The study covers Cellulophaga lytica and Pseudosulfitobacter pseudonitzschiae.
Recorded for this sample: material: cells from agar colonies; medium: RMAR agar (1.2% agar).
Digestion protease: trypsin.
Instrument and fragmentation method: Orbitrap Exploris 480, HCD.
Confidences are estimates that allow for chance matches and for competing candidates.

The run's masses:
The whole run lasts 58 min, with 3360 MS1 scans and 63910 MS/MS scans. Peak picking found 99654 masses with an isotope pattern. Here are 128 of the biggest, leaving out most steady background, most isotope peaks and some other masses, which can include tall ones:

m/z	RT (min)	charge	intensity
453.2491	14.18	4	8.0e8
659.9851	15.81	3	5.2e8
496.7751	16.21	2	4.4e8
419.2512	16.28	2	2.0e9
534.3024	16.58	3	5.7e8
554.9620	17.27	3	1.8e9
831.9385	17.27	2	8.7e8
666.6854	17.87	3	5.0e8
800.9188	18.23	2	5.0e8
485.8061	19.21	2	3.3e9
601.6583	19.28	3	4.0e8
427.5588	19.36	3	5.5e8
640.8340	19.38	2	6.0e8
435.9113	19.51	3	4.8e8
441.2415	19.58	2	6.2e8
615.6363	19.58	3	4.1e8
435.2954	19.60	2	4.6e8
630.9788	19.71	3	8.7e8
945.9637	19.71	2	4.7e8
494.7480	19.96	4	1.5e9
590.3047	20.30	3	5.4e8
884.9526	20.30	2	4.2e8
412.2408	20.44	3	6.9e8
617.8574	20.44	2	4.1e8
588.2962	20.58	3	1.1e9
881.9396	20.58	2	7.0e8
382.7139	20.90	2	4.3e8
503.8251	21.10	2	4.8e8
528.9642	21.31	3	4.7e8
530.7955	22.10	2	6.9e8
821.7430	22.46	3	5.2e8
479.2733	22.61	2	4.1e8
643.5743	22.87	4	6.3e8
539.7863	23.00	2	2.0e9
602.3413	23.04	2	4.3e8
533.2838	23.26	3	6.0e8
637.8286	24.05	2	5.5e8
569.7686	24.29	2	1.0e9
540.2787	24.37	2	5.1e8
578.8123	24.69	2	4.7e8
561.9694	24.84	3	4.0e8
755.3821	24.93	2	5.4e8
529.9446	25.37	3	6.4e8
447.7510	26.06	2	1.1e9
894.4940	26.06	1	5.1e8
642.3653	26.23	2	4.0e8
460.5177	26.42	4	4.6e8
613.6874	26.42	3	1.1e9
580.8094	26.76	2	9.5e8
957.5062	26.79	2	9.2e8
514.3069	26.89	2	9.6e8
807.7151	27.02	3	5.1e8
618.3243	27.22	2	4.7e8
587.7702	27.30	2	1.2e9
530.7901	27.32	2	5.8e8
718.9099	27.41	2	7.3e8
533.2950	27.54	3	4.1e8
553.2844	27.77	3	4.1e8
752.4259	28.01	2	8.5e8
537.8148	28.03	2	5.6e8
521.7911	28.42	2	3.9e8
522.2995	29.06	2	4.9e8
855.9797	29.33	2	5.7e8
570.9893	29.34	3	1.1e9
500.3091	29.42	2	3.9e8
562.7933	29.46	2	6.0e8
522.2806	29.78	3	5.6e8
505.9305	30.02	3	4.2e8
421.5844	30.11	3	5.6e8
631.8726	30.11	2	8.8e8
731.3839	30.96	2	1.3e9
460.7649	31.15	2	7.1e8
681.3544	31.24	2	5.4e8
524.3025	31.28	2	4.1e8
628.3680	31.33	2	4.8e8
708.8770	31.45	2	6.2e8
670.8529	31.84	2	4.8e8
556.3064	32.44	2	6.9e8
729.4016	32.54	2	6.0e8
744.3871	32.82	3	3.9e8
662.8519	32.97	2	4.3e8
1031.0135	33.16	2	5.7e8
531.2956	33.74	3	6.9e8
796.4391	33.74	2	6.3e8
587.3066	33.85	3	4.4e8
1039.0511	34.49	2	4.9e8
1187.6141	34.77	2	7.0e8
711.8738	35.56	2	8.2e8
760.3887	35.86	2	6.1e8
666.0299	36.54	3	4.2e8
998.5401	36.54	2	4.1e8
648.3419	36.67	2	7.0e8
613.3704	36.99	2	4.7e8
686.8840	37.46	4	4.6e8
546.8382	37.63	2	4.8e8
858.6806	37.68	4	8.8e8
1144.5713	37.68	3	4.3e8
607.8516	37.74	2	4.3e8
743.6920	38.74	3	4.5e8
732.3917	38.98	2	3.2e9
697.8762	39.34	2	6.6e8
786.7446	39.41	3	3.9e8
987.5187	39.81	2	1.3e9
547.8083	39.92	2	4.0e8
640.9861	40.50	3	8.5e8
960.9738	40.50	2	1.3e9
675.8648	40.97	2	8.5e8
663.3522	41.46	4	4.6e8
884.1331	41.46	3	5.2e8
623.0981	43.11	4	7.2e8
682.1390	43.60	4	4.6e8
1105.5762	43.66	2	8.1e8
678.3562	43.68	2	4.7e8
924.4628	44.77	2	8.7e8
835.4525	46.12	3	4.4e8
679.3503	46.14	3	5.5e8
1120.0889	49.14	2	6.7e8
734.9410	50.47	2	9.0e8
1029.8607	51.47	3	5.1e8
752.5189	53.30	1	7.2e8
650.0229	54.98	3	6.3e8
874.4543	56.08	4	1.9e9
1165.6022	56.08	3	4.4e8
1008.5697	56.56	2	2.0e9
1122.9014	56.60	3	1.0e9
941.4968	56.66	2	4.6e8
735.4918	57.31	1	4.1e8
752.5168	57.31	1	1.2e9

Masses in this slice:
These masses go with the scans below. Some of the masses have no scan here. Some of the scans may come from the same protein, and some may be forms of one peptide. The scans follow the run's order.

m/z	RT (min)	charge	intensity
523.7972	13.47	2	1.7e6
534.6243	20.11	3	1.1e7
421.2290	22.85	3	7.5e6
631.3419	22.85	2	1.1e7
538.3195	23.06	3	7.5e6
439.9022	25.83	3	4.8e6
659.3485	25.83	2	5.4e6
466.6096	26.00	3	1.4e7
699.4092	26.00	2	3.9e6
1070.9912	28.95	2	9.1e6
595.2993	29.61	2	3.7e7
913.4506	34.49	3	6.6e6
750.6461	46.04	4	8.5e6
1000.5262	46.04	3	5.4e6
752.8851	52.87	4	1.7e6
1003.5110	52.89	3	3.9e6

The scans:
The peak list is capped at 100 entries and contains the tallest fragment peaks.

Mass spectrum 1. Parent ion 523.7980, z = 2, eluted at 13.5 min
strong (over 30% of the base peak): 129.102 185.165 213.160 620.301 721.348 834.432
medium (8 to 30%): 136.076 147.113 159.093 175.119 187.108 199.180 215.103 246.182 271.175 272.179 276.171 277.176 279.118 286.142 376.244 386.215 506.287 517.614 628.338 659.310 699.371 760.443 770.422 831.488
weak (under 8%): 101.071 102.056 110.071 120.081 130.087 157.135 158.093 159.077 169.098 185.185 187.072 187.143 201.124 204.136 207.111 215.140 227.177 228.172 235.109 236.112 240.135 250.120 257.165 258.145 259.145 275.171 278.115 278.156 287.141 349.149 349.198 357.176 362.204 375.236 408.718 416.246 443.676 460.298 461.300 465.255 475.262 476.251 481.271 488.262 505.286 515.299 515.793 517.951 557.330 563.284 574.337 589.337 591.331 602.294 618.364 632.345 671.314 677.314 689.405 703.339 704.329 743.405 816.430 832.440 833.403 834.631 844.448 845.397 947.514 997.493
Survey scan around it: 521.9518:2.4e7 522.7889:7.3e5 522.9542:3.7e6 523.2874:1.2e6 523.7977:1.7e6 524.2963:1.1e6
Annotation: 147.11 [y1 +K], 204.14 [y2 +G], 362.20 [y4 +GT], 476.25 [y5 +N], 563.28 [y6 +S], 620.30 [y7 +G], 721.35 [y8 +T], 834.43 [y9 +I], 947.51 [y10 +L], 213.16 [b2 +VL], 129.10 [y1-H2O], 130.09 [y1-NH3], 187.11 [y2-NH3], 602.29 [y7-H2O], 703.34 [y8-H2O], 704.33 [y8-NH3], 816.43 [y9-H2O], 408.72 [y9-H2O^2+], 465.26 [y10-H2O^2+], 185.17 [a2], 159.08 [int. TG], 187.14 [int. IT-CO], 199.18 [int. LI-CO], 215.14 [int. IT], 227.18 [int. LI]
Likeliest peptide: VLITGSNGTGK
Probability correct: 0.99
Could also be: nothing close
Source protein: Putative two component, sigma54 specific, transcriptional regulator (Celly_0328, F0RHQ4)

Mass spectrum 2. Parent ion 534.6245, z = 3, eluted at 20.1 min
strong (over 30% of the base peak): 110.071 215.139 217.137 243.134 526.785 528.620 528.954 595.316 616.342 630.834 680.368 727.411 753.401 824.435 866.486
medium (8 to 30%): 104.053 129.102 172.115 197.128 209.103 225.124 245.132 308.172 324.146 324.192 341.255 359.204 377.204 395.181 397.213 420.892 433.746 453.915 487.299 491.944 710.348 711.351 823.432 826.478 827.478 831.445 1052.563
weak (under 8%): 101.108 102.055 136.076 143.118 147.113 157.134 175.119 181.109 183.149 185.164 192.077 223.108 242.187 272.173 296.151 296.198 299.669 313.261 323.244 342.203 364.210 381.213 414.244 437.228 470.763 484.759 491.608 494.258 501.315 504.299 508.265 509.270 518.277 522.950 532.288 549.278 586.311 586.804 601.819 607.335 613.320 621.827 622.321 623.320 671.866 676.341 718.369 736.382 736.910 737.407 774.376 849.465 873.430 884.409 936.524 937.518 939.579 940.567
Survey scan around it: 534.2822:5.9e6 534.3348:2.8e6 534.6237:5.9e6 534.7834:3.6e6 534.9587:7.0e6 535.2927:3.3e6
Annotation: 175.12 [y1 +R], 272.17 [y2 +P], 359.20 [y3 +S], 487.30 [y4 +K], 616.34 [y5 +E], 753.40 [y6 +H], 377.20 [y6^2+], 866.49 [y7 +L], 433.75 [y7^2+], 1052.56 [y8 +W], 526.79 [y8^2+], 595.32 [y9^2+ +H], 630.83 [y10^2+ +A], 420.89 [y10^3+], 680.37 [y11^2+ +V], 453.92 [y11^3+], 736.91 [y12^2+ +L], 491.61 [y12^3+], 243.13 [b2 +EL], 342.20 [b3 +V], 736.38 [b6 +AHW], 849.47 [b7 +L], 299.67 [y5-H2O^2+], 518.28 [y8-NH3^2+], 586.31 [y9-H2O^2+], 586.80 [y9-NH3^2+], 621.83 [y10-H2O^2+], 225.12 [b2-H2O], 324.19 [b3-H2O], 532.29 [b5-H2O], 718.37 [b6-H2O], 831.45 [b7-H2O], 484.76 [b8-H2O^2+], 549.28 [b9-H2O^2+], 102.06 [a1], 215.14 [a2], 528.62 [precursor-H2O^3+], 181.11 [int. AH-CO], 209.10 [int. AH], 296.15 [int. HW-CO], 308.17 [int. VAH], 324.15 [int. HW], 395.18 [int. AHW], 437.23 [int. HWL], 508.27 [int. AHWL], 101.11 [imm. K], 110.07 [imm. H], 491.94 [y12^3+ iso1], 528.95 [precursor-H2O^3+ iso1], 737.41 [y12^2+ iso1]
Likeliest peptide: ELVAHWLHEKSPR
Probability correct: 0.99
Could also be: nothing close
Source protein: Putative two component, sigma54 specific, transcriptional regulator (Celly_0328, F0RHQ4)
Probably mixed in: KLVPEGIVGR/2 at m/z 534.33, with 242.19 [b2], 341.26 [b3], 501.32 [y5], 727.41 [y7], 826.48 [y8]

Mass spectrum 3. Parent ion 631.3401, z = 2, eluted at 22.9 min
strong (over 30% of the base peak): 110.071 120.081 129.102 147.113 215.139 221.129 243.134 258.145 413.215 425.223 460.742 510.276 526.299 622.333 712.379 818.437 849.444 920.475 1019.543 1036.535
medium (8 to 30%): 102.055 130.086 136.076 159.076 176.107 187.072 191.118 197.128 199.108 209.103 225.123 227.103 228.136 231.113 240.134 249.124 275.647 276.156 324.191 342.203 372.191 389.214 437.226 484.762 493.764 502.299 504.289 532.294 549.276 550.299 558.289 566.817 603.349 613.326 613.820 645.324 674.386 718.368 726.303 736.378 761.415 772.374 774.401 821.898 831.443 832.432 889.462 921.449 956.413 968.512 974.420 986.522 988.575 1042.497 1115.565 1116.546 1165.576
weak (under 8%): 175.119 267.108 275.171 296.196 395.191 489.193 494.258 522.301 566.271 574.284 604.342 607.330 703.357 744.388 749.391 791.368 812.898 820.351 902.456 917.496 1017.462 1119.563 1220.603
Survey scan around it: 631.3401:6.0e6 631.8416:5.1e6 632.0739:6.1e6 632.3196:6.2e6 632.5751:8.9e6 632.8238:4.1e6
Relative to scan 2, the neutral mass is about 340.19 Da lighter. The peaks in common include that scan's b2, b3 and b6. Shifted by that mass: scan 2's y4 to 147.11 (y1 here), y5 to 276.16 (y2 here), y6 to 413.22 (y3 here), y7 to 526.30 (y4 here), y8 to 712.38 (y5 here).
Annotation: 147.11 [y1 +K], 276.16 [y2 +E], 413.22 [y3 +H], 526.30 [y4 +L], 712.38 [y5 +W], 849.44 [y6 +H], 425.22 [y6^2+], 920.48 [y7 +A], 460.74 [y7^2+], 1019.54 [y8 +V], 510.28 [y8^2+], 566.82 [y9^2+ +L], 243.13 [b2 +EL], 342.20 [b3 +V], 550.30 [b5 +AH], 736.38 [b6 +W], 986.52 [b8 +LH], 493.76 [b8^2+], 1115.57 [b9 +E], 558.29 [b9^2+], 129.10 [y1-H2O], 130.09 [y1-NH3], 258.15 [y2-H2O], 902.46 [y7-H2O], 225.12 [b2-H2O], 324.19 [b3-H2O], 532.29 [b5-H2O], 718.37 [b6-H2O], 968.51 [b8-H2O], 484.76 [b8-H2O^2+], 549.28 [b9-H2O^2+], 102.06 [a1], 215.14 [a2], 522.30 [a5], 622.33 [precursor-H2O^2+], 209.10 [int. AH], 267.11 [int. HE], 566.27 [int. WLHE], 110.07 [imm. H]
Likeliest peptide: ELVAHWLHEK
Probability correct: 0.99
Could also be: nothing close
Source protein: Putative two component, sigma54 specific, transcriptional regulator (Celly_0328, F0RHQ4)
Probably mixed in: FTVEGHTDSVGSATLNQK/3 at m/z 630.98, with 249.12 [b2], 275.17 [y2], 389.21 [y3], 502.30 [y4], 603.35 [y5], 674.39 [y6], 761.42 [y7], 818.44 [y8], 974.42 [b9], 1119.56 [y11]

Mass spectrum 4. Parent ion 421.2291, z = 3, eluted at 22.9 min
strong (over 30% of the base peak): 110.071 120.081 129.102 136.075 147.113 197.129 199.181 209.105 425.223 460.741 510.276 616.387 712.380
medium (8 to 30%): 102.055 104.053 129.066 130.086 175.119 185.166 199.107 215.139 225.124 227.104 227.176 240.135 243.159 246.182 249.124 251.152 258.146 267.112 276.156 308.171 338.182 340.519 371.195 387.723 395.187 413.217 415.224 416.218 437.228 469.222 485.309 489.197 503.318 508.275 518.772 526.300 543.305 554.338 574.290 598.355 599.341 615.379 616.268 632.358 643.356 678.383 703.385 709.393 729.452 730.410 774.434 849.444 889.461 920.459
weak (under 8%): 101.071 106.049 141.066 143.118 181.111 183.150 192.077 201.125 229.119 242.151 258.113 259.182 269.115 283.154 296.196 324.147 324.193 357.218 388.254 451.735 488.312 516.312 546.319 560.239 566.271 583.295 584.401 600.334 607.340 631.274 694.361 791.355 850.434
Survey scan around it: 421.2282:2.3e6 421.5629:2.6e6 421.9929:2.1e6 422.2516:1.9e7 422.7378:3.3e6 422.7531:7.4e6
The same neutral mass as scan 3, in a different charge state and at about the same time. Shared peaks include that scan's y2, y3, y4, y5, y6, y6^2+, y7^2+ and y8^2+.
Annotation: 147.11 [y1 +K], 276.16 [y2 +E], 413.22 [y3 +H], 526.30 [y4 +L], 712.38 [y5 +W], 849.44 [y6 +H], 425.22 [y6^2+], 460.74 [y7^2+ +A], 510.28 [y8^2+ +V], 340.52 [y8^3+], 129.10 [y1-H2O], 130.09 [y1-NH3], 258.15 [y2-H2O], 416.22 [y6-H2O^2+], 451.74 [y7-H2O^2+], 225.12 [b2-H2O], 324.19 [b3-H2O], 102.06 [a1], 215.14 [a2], 415.22 [precursor-H2O^3+], 308.17 [int. VAH], 437.23 [int. HWL], 566.27 [int. WLHE], 574.29 [int. HWLH], 110.07 [imm. H]
Likeliest peptide: ELVAHWLHEK
Probability correct: 0.99
Could also be: nothing close
Source protein: Putative two component, sigma54 specific, transcriptional regulator (Celly_0328, F0RHQ4)

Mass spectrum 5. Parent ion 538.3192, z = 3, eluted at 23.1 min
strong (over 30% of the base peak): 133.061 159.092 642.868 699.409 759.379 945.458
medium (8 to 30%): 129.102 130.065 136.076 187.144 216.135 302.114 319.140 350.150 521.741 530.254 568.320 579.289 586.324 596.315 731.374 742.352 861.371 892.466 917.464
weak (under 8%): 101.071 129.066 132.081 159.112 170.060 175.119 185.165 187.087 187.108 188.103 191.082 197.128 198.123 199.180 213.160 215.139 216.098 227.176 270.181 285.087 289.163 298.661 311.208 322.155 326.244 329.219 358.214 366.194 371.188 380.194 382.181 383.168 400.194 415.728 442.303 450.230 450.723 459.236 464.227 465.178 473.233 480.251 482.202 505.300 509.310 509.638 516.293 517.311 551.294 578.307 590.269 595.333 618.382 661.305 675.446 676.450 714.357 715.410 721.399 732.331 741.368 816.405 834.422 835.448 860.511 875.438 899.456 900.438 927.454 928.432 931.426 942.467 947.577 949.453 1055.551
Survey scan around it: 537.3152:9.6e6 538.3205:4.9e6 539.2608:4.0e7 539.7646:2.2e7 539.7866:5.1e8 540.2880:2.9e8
Annotation: 175.12 [y1 +R], 358.21 [y6^2+], 415.73 [y7^2+ +D], 480.25 [y8^2+ +E], 586.32 [y10^2+ +VI], 642.87 [y11^2+ +L], 699.41 [y12^2+ +I], 509.31 [y13^3+ +K], 216.14 [b2 +SK], 329.22 [b3 +I], 442.30 [b4 +L], 942.47 [y8-NH3], 1055.55 [y9-NH3], 198.12 [b2-H2O], 311.21 [b3-H2O]
Likeliest peptide: SKILVIEDEAAIRR
Probability correct: 0.99
Could also be: nothing close
Source protein: Putative two component, sigma54 specific, transcriptional regulator (Celly_0328, F0RHQ4)
Probably mixed in: NTELISGTLK/2 at m/z 538.30, with 216.10 [b2], 505.30 [y5], 618.38 [y6], 816.41 [b8], 860.51 [y8]

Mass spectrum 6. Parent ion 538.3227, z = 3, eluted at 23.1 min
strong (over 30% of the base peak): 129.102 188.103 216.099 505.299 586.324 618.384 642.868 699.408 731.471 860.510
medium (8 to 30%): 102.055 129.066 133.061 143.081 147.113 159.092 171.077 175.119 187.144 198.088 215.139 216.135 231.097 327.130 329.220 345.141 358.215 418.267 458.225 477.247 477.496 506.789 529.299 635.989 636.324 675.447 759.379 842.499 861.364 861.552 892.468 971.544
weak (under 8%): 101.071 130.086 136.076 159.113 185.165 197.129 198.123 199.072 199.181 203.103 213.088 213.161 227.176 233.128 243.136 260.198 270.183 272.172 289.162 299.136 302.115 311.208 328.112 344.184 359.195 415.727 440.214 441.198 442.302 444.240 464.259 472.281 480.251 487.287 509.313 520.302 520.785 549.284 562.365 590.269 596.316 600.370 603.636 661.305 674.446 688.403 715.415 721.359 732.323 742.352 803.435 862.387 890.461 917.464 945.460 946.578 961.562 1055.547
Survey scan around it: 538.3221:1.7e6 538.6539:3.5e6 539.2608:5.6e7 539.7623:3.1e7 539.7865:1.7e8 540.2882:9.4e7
The same precursor as scan 5 and at about the same time. Shared peaks include scan 5's b4, y1, y6^2+, y7^2+, y8^2+, y10^2+, y11^2+ and y12^2+.
Annotation: 175.12 [y1 +R], 715.42 [y6], 358.22 [y6^2+], 415.73 [y7^2+ +D], 480.25 [y8^2+ +E], 586.32 [y10^2+ +VI], 642.87 [y11^2+ +L], 699.41 [y12^2+ +I], 216.14 [b2 +SK], 329.22 [b3 +I], 442.30 [b4 +L], 1055.55 [y9-NH3], 198.12 [b2-H2O], 311.21 [b3-H2O], 102.06 [imm. E]
Likeliest peptide: SKILVIEDEAAIRR
Probability correct: 0.90
Could also be: nothing close
Source protein: Putative two component, sigma54 specific, transcriptional regulator (Celly_0328, F0RHQ4)
Probably mixed in: NTELISGTLK/2 at m/z 538.30, with 147.11 [y1], 216.10 [b2], 260.20 [y2], 345.14 [b3], 418.27 [y4], 458.23 [b4], 505.30 [y5], 618.38 [y6], 731.47 [y7], 860.51 [y8], 961.56 [y9]

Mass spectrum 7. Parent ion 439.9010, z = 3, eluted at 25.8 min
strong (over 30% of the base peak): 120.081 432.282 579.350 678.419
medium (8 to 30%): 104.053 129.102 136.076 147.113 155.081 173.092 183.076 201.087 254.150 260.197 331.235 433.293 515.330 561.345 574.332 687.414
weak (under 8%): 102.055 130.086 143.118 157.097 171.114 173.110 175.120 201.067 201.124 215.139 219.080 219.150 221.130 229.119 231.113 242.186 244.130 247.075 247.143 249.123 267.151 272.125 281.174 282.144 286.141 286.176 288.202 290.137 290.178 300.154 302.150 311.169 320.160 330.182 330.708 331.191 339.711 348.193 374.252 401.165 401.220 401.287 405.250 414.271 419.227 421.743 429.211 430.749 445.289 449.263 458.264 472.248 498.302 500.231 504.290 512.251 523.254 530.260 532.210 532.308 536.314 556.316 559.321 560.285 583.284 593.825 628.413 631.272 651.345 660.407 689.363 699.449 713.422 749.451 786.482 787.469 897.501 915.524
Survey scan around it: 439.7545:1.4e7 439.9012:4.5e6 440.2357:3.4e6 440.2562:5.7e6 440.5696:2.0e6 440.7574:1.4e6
Annotation: 147.11 [y1 +K], 374.25 [y3 +AR], 445.29 [y4 +A], 574.33 [y5 +E], 687.41 [y6 +L], 786.48 [y7 +V], 915.52 [y8 +E], 458.26 [y8^2+], 536.31 [y10^2+ +GV], 593.83 [y11^2+ +D], 247.08 [b2 +MD], 532.21 [b5 +GVE], 631.27 [b6 +V], 129.10 [y1-H2O], 130.09 [y1-NH3], 556.32 [y5-H2O], 897.50 [y8-H2O], 449.26 [y8-H2O^2+], 219.08 [a2], 102.06 [imm. E], 104.05 [imm. M]
Likeliest peptide: MDGVEVLEAARK
Probability correct: 0.90
Could also be: nothing close
Source protein: Putative two component, sigma54 specific, transcriptional regulator (Celly_0328, F0RHQ4)
Probably mixed in: EAVFTALK/2 at m/z 439.75, with 201.09 [b2], 260.20 [y2], 300.15 [b3], 331.24 [y3], 432.28 [y4], 579.35 [y5], 678.42 [y6], 749.45 [y7]

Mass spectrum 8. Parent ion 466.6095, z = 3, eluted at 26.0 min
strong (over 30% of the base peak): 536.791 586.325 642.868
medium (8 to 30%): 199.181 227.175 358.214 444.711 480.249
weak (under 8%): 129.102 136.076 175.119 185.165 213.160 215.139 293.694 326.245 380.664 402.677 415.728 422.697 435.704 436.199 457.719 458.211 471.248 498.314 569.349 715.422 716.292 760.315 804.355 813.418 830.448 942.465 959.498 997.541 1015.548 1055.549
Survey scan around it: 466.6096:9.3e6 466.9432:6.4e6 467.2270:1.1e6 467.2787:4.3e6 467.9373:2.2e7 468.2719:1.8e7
Relative to scan 5, this peptide measures about 215.13 Da lighter. Recurring here: scan 5's y1, y6^2+, y7^2+, y8^2+, y10^2+ and y11^2+. Moved by the same mass: that scan's b4 to 227.18 (b2 here).
Annotation: 175.12 [y1 +R], 293.69 [y5^2+], 715.42 [y6 +E], 358.21 [y6^2+], 830.45 [y7 +D], 415.73 [y7^2+], 959.50 [y8 +E], 480.25 [y8^2+], 536.79 [y9^2+ +I], 586.33 [y10^2+ +V], 642.87 [y11^2+ +L], 227.18 [b2 +IL], 326.25 [b3 +V], 498.31 [y4-NH3], 569.35 [y5-NH3], 813.42 [y7-NH3], 942.47 [y8-NH3], 471.25 [y8-H2O^2+], 1055.55 [y9-NH3], 199.18 [a2], 185.17 [int. LV-CO], 213.16 [int. LV]
Likeliest peptide: ILVIEDEAAIRR
Probability correct: 0.99
Could also be: nothing close
Source protein: Putative two component, sigma54 specific, transcriptional regulator (Celly_0328, F0RHQ4)

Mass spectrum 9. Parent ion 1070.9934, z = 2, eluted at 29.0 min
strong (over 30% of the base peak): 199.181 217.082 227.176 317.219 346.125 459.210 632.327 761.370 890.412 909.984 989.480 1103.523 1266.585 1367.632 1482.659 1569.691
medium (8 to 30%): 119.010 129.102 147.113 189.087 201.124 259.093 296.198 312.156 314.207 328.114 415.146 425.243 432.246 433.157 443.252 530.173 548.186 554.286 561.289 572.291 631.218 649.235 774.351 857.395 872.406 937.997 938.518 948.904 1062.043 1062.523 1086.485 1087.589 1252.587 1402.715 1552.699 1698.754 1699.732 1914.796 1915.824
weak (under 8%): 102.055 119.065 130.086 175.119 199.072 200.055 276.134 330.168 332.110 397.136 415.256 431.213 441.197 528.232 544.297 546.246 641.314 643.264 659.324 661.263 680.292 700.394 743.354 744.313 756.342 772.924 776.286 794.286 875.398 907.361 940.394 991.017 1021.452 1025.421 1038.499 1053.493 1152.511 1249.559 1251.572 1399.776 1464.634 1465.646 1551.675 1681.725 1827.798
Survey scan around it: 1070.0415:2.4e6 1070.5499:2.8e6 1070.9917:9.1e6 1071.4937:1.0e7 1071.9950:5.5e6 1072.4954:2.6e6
Annotation: 147.11 [y1 +K], 317.22 [y3 +GL], 432.25 [y4 +D], 561.29 [y5 +E], 632.33 [y6 +A], 761.37 [y7 +E], 890.41 [y8 +E], 989.48 [y9 +V], 1103.52 [y10 +N], 1266.59 [y11 +Y], 1367.63 [y12 +T], 1482.66 [y13 +D], 1569.69 [y14 +S], 1914.80 [y17 +SEE], 227.18 [b2 +IL], 314.21 [b3 +S], 443.25 [b4 +E], 572.29 [b5 +E], 659.32 [b6 +S], 774.35 [b7 +D], 875.40 [b8 +T], 1152.51 [b10 +YN], 1251.57 [b11 +V], 129.10 [y1-H2O], 130.09 [y1-NH3], 743.35 [y7-H2O], 872.41 [y8-H2O], 1249.56 [y11-NH3], 1465.65 [y13-NH3], 1551.68 [y14-H2O], 1681.73 [y15-NH3], 948.90 [y17-H2O^2+], 296.20 [b3-H2O], 425.24 [b4-H2O], 554.29 [b5-H2O], 641.31 [b6-H2O], 756.34 [b7-H2O], 857.40 [b8-H2O], 199.18 [a2], 415.26 [a4], 544.30 [a5], 189.09 [int. SE-CO], 199.07 [int. SE-H2O], 201.12 [int. LS], 217.08 [int. SE], 259.09 [int. EE], 312.16 [int. LSE-H2O], 328.11 [int. SEE-H2O], 330.17 [int. LSE], 332.11 [int. ESD], 346.13 [int. SEE], 433.16 [int. SEES], 459.21 [int. LSEE], 102.06 [imm. E]
Likeliest peptide: ILSEESDTYNVEEAEDGLK
Probability correct: 0.99
Could also be: nothing close
Source protein: Putative two component, sigma54 specific, transcriptional regulator (Celly_0328, F0RHQ4)

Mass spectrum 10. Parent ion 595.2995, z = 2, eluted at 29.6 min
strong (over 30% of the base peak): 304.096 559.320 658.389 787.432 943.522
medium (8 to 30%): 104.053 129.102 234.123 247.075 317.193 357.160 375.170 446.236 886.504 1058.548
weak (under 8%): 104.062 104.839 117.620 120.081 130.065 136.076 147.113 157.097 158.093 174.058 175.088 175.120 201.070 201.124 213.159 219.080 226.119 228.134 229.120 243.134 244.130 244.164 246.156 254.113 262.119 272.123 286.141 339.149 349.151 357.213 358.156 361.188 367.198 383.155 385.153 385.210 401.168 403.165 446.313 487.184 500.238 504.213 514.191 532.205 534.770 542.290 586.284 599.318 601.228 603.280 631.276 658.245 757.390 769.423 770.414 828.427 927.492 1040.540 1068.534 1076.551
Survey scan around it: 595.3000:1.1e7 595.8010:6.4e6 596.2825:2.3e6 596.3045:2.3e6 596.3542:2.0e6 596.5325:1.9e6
Against scan 7, the neutral mass is about 128.10 Da lighter. Recurring here: that scan's b2, b5 and b6. Moved by the same mass: that scan's y3 to 246.16 (y2 here), y4 to 317.19 (y3 here), y5 to 446.24 (y4 here), y6 to 559.32 (y5 here), y7 to 658.39 (y6 here).
Annotation: 175.12 [y1 +R], 246.16 [y2 +A], 317.19 [y3 +A], 446.24 [y4 +E], 559.32 [y5 +L], 658.39 [y6 +V], 787.43 [y7 +E], 886.50 [y8 +V], 943.52 [y9 +G], 1058.55 [y10 +D], 247.08 [b2 +MD], 304.10 [b3 +G], 403.17 [b4 +V], 532.21 [b5 +E], 631.28 [b6 +V], 158.09 [y1-NH3], 542.29 [y5-NH3], 769.42 [y7-H2O], 385.21 [y7-H2O^2+], 1040.54 [y10-H2O], 385.15 [b4-H2O], 219.08 [a2], 375.17 [a4], 504.21 [a5], 603.28 [a6], 129.10 [int. GV-CO], 157.10 [int. GV], 201.12 [int. VE-CO], 213.16 [int. VL], 229.12 [int. VE], 243.13 [int. LE], 272.12 [int. DGV], 286.14 [int. GVE], 401.17 [int. DGVE], 104.05 [imm. M]
Likeliest peptide: MDGVEVLEAAR
Probability correct: 0.99
Could also be: nothing close
Source protein: Putative two component, sigma54 specific, transcriptional regulator (Celly_0328, F0RHQ4)

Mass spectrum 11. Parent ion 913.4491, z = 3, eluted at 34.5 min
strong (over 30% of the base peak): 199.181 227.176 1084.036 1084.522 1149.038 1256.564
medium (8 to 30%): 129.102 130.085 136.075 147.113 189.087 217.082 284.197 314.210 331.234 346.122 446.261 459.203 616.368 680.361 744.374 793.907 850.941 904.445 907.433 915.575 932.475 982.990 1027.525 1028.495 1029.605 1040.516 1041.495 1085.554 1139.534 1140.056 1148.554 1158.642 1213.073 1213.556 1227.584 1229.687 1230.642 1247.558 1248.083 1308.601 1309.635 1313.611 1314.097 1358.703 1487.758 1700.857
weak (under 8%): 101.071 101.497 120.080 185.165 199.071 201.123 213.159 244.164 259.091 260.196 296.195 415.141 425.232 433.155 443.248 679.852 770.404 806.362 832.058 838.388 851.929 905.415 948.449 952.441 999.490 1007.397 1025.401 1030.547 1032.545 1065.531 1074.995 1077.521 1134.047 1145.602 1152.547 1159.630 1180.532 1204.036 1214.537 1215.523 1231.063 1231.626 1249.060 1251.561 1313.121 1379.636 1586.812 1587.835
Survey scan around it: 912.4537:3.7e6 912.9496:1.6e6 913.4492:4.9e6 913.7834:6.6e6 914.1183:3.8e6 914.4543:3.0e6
Against scan 9, the neutral mass is about 597.35 Da heavier. Shared peaks include scan 9's b2, b3, b4, b11 and y1. Moved by the same mass: scan 9's y4 to 1029.61 (y10 here), y5 to 1158.64 (y11 here), y6 to 1229.69 (y12 here), y7 to 1358.70 (y13 here), y8 to 1487.76 (y14 here).
Annotation: 147.11 [y1 +K], 260.20 [y2 +I], 331.23 [y3 +A], 446.26 [y4 +D], 616.37 [y6 +GI], 1029.61 [y10], 1158.64 [y11 +E], 1229.69 [y12 +A], 1358.70 [y13 +E], 679.85 [y13^2+], 1487.76 [y14 +E], 744.37 [y14^2+], 1586.81 [y15 +V], 793.91 [y15^2+], 1700.86 [y16 +N], 850.94 [y16^2+], 932.48 [y17^2+ +Y], 982.99 [y18^2+ +T], 1040.52 [y19^2+ +D], 1084.04 [y20^2+ +S], 1148.55 [y21^2+ +E], 1213.07 [y22^2+ +E], 1256.56 [y23^2+ +S], 1313.12 [y24^2+ +L], 227.18 [b2 +IL], 314.21 [b3 +S], 443.25 [b4 +E], 1251.56 [b11], 129.10 [y1-H2O], 130.09 [y1-NH3], 1139.53 [y21-H2O^2+], 1247.56 [y23-H2O^2+], 1248.08 [y23-NH3^2+], 296.20 [b3-H2O], 425.23 [b4-H2O], 1231.06 [b23-H2O^2+], 199.18 [a2], 907.43 [precursor-H2O^3+], 189.09 [int. SE-CO], 199.07 [int. SE-H2O], 201.12 [int. LS], 217.08 [int. SE], 259.09 [int. EE], 346.12 [int. SEE], 433.16 [int. SEES], 136.08 [imm. Y], 1313.61 [y24^2+ iso1]
Likeliest peptide: ILSEESDTYNVEEAEDGLKGIDAIK
Probability correct: 0.99
Could also be: nothing close
Source protein: Putative two component, sigma54 specific, transcriptional regulator (Celly_0328, F0RHQ4)
Probably mixed in: GIIYAGADLNFADSAAEK/2 at m/z 913.46, with 284.20 [b3], 838.39 [y8], 952.44 [y9], 1308.60 [y13], 1379.64 [y14]

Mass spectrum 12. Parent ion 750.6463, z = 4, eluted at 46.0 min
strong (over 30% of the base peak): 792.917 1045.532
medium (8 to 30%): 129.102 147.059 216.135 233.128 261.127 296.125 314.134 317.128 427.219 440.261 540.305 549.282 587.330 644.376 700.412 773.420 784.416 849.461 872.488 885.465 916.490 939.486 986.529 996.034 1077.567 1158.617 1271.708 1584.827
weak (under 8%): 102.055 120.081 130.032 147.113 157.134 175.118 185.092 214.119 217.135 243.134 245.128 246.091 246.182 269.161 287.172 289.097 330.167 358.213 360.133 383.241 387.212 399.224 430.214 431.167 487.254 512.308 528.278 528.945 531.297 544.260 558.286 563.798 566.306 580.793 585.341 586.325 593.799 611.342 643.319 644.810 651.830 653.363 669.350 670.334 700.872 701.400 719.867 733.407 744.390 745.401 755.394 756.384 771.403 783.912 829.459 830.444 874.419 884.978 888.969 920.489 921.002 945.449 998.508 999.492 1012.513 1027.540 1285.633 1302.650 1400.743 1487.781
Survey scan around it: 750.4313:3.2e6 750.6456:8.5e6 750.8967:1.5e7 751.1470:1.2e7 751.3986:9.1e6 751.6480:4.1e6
Annotation: 147.11 [y1 +K], 246.18 [y2 +V], 383.24 [y3 +H], 440.26 [y4 +G], 587.33 [y5 +F], 700.41 [y6 +L], 829.46 [y7 +E], 916.49 [y8 +S], 1045.53 [y9 +E], 1158.62 [y10 +I], 1271.71 [y11 +L], 1400.74 [y12 +E], 700.87 [y12^2+], 1487.78 [y13 +S], 744.39 [y13^2+], 1584.83 [y14 +P], 792.92 [y14^2+], 528.95 [y14^3+], 849.46 [y15^2+ +I], 884.98 [y16^2+ +A], 920.49 [y17^2+ +A], 216.14 [b2 +SK], 287.17 [b3 +A], 531.30 [b5 +PF], 644.38 [b6 +I], 773.42 [b7 +E], 387.21 [b7^2+], 872.49 [b8 +V], 986.53 [b9 +N], 580.79 [b10^2+ +C[+71.0371]], 1302.65 [b12 +AA], 651.83 [b12^2+], 129.10 [y1-H2O], 783.91 [y14-H2O^2+], 998.51 [y18-H2O^2+], 269.16 [b3-H2O], 1285.63 [b12-NH3], 643.32 [b12-NH3^2+], 185.09 [int. PS], 214.12 [int. VN], 217.14 [int. PF-CO], 243.13 [int. IE], 245.13 [int. PF], 246.09 [int. C[+71.0371]A], 289.10 [int. NC[+71.0371]], 296.13 [int. PSE-H2O], 314.13 [int. PSE], 317.13 [int. C[+71.0371]AA], 330.17 [int. SEL], 358.21 [int. PFI], 360.13 [int. NC[+71.0371]A], 427.22 [int. IPSE], 430.21 [int. C[+71.0371]AAI], 487.25 [int. PFIE], 540.31 [int. PSELI], 586.33 [int. PFIEV], 669.35 [int. PSELIE], 102.06 [imm. E], 120.08 [imm. F], 784.42 [y14-H2O^2+ iso1]
Likeliest peptide: SKAPFIEVNC[+71.0371]AAIPSELIESELFGHVK
Probability correct: 0.90
Could also be: nothing close
Source protein: Putative two component, sigma54 specific, transcriptional regulator (Celly_0328, F0RHQ4)

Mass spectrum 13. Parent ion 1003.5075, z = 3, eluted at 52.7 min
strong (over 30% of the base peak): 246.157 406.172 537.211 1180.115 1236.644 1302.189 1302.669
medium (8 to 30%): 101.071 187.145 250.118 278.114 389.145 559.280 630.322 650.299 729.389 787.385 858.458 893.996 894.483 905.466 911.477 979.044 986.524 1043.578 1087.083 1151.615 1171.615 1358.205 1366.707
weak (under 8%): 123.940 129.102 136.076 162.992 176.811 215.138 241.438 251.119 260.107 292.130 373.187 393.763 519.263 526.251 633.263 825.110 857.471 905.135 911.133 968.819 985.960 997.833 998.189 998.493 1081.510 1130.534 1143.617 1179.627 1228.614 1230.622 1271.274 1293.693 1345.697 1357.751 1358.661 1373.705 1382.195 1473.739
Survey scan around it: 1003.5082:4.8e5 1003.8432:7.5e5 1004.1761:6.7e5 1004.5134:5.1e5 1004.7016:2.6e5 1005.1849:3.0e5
Annotation: 246.16 [y2 +AR], 559.28 [y5 +PTD], 630.32 [y6 +A], 729.39 [y7 +V], 857.47 [y8 +K], 986.52 [y9 +E], 1345.70 [y12 +DMI], 894.00 [y16^2+], 979.04 [y18^2+ +GI], 1043.58 [y19^2+ +E], 1087.08 [y20^2+ +S], 1151.62 [y21^2+ +E], 1180.12 [y22^2+ +G], 1236.64 [y23^2+ +I], 1302.19 [y24^2+ +M], 278.11 [b2 +NY], 406.17 [b3 +Q], 537.21 [b4 +M], 650.30 [b5 +I], 1382.20 [b25^2+], 1171.62 [y22-NH3^2+], 260.11 [b2-H2O], 389.15 [b3-NH3], 633.26 [b5-NH3], 250.12 [a2], 997.83 [precursor-NH3^3+], 292.13 [int. YQ], 101.07 [imm. Q], 136.08 [imm. Y]
Likeliest peptide: NYQMIGESEGISLIKDMIEKVAPTDAR
Probability correct: 0.99
Could also be: nothing close
Source protein: Putative two component, sigma54 specific, transcriptional regulator (Celly_0328, F0RHQ4)

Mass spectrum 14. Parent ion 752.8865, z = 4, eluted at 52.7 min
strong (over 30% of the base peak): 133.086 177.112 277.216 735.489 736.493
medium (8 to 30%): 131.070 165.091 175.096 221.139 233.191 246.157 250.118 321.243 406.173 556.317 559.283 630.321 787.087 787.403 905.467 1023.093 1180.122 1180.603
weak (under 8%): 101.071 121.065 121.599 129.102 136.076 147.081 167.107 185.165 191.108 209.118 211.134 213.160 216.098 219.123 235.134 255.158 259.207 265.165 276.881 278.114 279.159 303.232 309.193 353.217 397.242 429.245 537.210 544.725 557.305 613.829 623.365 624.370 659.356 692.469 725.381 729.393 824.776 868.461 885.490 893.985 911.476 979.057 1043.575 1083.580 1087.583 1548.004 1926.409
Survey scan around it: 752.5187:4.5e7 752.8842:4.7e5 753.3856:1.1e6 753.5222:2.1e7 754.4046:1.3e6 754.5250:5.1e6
Same neutral mass as scan 13, in a different charge state and at about the same time. Shared peaks include scan 13's y2, y5, y6, y7, y16^2+, y18^2+, y19^2+ and y22^2+.
Annotation: 246.16 [y2 +AR], 559.28 [y5 +PTD], 630.32 [y6 +A], 729.39 [y7 +V], 429.25 [y8^2+ +K], 893.99 [y16^2+], 979.06 [y18^2+ +GI], 1043.58 [y19^2+ +E], 1180.12 [y22^2+ +GES], 787.09 [y22^3+], 824.78 [y23^3+ +I], 868.46 [y24^3+ +M], 278.11 [b2 +NY], 406.17 [b3 +Q], 537.21 [b4 +M], 885.49 [y16-NH3^2+], 250.12 [a2], 101.07 [imm. Q], 136.08 [imm. Y]
Likeliest peptide: NYQMIGESEGISLIKDMIEKVAPTDAR
Probability correct: 0.90
Could also be: nothing close
Source protein: Putative two component, sigma54 specific, transcriptional regulator (Celly_0328, F0RHQ4)

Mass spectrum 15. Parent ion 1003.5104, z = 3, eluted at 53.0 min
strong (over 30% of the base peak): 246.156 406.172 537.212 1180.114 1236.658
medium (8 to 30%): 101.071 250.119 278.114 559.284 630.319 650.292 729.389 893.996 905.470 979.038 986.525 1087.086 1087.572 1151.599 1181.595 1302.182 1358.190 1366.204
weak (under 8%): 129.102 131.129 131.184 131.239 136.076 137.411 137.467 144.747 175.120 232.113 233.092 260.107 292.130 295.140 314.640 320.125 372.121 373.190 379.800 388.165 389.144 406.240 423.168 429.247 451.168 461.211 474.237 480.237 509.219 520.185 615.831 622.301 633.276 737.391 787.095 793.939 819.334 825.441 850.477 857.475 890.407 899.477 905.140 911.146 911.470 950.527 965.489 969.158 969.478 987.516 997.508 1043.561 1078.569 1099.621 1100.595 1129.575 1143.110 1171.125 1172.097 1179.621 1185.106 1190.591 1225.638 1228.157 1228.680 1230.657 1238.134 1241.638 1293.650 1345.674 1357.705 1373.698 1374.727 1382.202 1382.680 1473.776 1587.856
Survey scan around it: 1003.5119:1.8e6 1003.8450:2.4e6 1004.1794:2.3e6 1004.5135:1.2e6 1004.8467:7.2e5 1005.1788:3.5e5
The same neutral mass as scan 14, in a different charge state and at about the same time. The peaks in common include scan 14's y5, y6, y7, y8^2+, y16^2+, y18^2+, y19^2+ and y22^2+.
Annotation: 175.12 [y1 +R], 246.16 [y2 +A], 559.28 [y5 +PTD], 630.32 [y6 +A], 729.39 [y7 +V], 857.48 [y8 +K], 429.25 [y8^2+], 986.53 [y9 +E], 1099.62 [y10 +I], 1230.66 [y11 +M], 615.83 [y11^2+], 1345.67 [y12 +D], 1473.78 [y13 +K], 737.39 [y13^2+], 793.94 [y14^2+ +I], 850.48 [y15^2+ +L], 894.00 [y16^2+ +S], 950.53 [y17^2+ +I], 979.04 [y18^2+ +G], 1043.56 [y19^2+ +E], 1087.09 [y20^2+ +S], 1151.60 [y21^2+ +E], 1180.11 [y22^2+ +G], 1236.66 [y23^2+ +I], 1302.18 [y24^2+ +M], 1366.20 [y25^2+ +Q], 965.49 [y26^3+ +Y], 278.11 [b2 +NY], 406.17 [b3 +Q], 537.21 [b4 +M], 650.29 [b5 +I], 1225.64 [b22^2+], 1382.20 [b25^2+ +PTD], 1078.57 [y20-NH3^2+], 1143.11 [y21-NH3^2+], 1171.13 [y22-H2O^2+], 1228.16 [y23-NH3^2+], 1293.65 [y24-NH3^2+], 1357.71 [y25-NH3^2+], 260.11 [b2-H2O], 388.17 [b3-H2O], 389.14 [b3-NH3], 520.19 [b4-NH3], 633.28 [b5-NH3], 819.33 [b7-NH3], 1181.60 [b21-NH3^2+], 250.12 [a2], 509.22 [a4], 622.30 [a5], 997.51 [precursor-H2O^3+], 292.13 [int. YQ], 373.19 [int. QMI], 423.17 [int. YQM], 101.07 [imm. Q], 136.08 [imm. Y]
Likeliest peptide: NYQMIGESEGISLIKDMIEKVAPTDAR
Probability correct: 0.99
Could also be: nothing close
Source protein: Putative two component, sigma54 specific, transcriptional regulator (Celly_0328, F0RHQ4)

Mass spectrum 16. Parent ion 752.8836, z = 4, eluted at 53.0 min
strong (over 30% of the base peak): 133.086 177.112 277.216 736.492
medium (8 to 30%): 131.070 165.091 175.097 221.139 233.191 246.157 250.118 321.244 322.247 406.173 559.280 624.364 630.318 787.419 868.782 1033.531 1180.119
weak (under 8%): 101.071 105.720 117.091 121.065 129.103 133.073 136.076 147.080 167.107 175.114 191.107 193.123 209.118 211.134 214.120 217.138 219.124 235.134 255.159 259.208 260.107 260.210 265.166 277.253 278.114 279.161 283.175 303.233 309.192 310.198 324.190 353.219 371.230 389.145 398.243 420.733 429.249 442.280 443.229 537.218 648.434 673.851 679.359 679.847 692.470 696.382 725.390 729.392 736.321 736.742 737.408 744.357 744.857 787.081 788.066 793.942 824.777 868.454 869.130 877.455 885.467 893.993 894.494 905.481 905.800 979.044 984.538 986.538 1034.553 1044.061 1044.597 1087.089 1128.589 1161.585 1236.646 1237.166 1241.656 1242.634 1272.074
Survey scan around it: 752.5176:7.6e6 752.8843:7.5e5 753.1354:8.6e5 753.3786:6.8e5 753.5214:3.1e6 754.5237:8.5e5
The same neutral mass as scan 15, in a different charge state and at about the same time. Recurring here: scan 15's y8^2+, y9, y14^2+, y16^2+, y18^2+, y20^2+, y22^2+ and y23^2+.
Annotation: 246.16 [y2 +AR], 559.28 [y5 +PTD], 630.32 [y6 +A], 729.39 [y7 +V], 429.25 [y8^2+ +K], 986.54 [y9 +E], 793.94 [y14^2+], 893.99 [y16^2+ +SL], 979.04 [y18^2+ +GI], 1087.09 [y20^2+ +SE], 1180.12 [y22^2+ +GE], 787.08 [y22^3+], 1236.65 [y23^2+ +I], 824.78 [y23^3+], 868.45 [y24^3+ +M], 278.11 [b2 +NY], 406.17 [b3 +Q], 537.22 [b4 +M], 420.73 [y8-NH3^2+], 885.47 [y16-NH3^2+], 1034.55 [y19-H2O^2+], 260.11 [b2-H2O], 389.15 [b3-NH3], 250.12 [a2], 101.07 [imm. Q], 136.08 [imm. Y], 787.42 [y22^3+ iso1], 868.78 [y24^3+ iso1], 894.49 [y16^2+ iso1]
Likeliest peptide: NYQMIGESEGISLIKDMIEKVAPTDAR
Probability correct: 0.99
Could also be: nothing close
Source protein: Putative two component, sigma54 specific, transcriptional regulator (Celly_0328, F0RHQ4)

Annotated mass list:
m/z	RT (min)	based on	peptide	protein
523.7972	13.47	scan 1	VLITGSNGTGK	Putative two component, sigma54 specific, transcriptional regulator (F0RHQ4)
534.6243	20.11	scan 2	ELVAHWLHEKSPR	Putative two component, sigma54 specific, transcriptional regulator (F0RHQ4)
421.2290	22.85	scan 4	ELVAHWLHEK	Putative two component, sigma54 specific, transcriptional regulator (F0RHQ4)
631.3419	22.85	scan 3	ELVAHWLHEK	Putative two component, sigma54 specific, transcriptional regulator (F0RHQ4)
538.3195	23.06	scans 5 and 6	SKILVIEDEAAIRR	Putative two component, sigma54 specific, transcriptional regulator (F0RHQ4)
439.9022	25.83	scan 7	MDGVEVLEAARK	Putative two component, sigma54 specific, transcriptional regulator (F0RHQ4)
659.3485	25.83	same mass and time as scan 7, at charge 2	MDGVEVLEAARK	Putative two component, sigma54 specific, transcriptional regulator (F0RHQ4)
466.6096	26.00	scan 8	ILVIEDEAAIRR	Putative two component, sigma54 specific, transcriptional regulator (F0RHQ4)
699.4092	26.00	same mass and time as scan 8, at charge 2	ILVIEDEAAIRR	Putative two component, sigma54 specific, transcriptional regulator (F0RHQ4)
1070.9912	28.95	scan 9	ILSEESDTYNVEEAEDGLK	Putative two component, sigma54 specific, transcriptional regulator (F0RHQ4)
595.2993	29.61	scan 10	MDGVEVLEAAR	Putative two component, sigma54 specific, transcriptional regulator (F0RHQ4)
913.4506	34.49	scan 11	ILSEESDTYNVEEAEDGLKGIDAIK	Putative two component, sigma54 specific, transcriptional regulator (F0RHQ4)
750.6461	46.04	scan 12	SKAPFIEVNC[+71.0371]AAIPSELIESELFGHVK	Putative two component, sigma54 specific, transcriptional regulator (F0RHQ4)
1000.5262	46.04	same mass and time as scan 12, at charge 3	SKAPFIEVNC[+71.0371]AAIPSELIESELFGHVK	Putative two component, sigma54 specific, transcriptional regulator (F0RHQ4)
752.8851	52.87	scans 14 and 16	NYQMIGESEGISLIKDMIEKVAPTDAR	Putative two component, sigma54 specific, transcriptional regulator (F0RHQ4)
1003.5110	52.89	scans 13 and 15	NYQMIGESEGISLIKDMIEKVAPTDAR	Putative two component, sigma54 specific, transcriptional regulator (F0RHQ4)

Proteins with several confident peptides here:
- Scans 1, 2, 3, 4, 5, 6, 7, 8, 9, 10, 11, 12, 13, 14, 15 and 16: 11 peptides of Putative two component, sigma54 specific, transcriptional regulator (Celly_0328, F0RHQ4). These scans cover residues 2-15, 20-44, 60-71 and 138-215 of its 387 residues.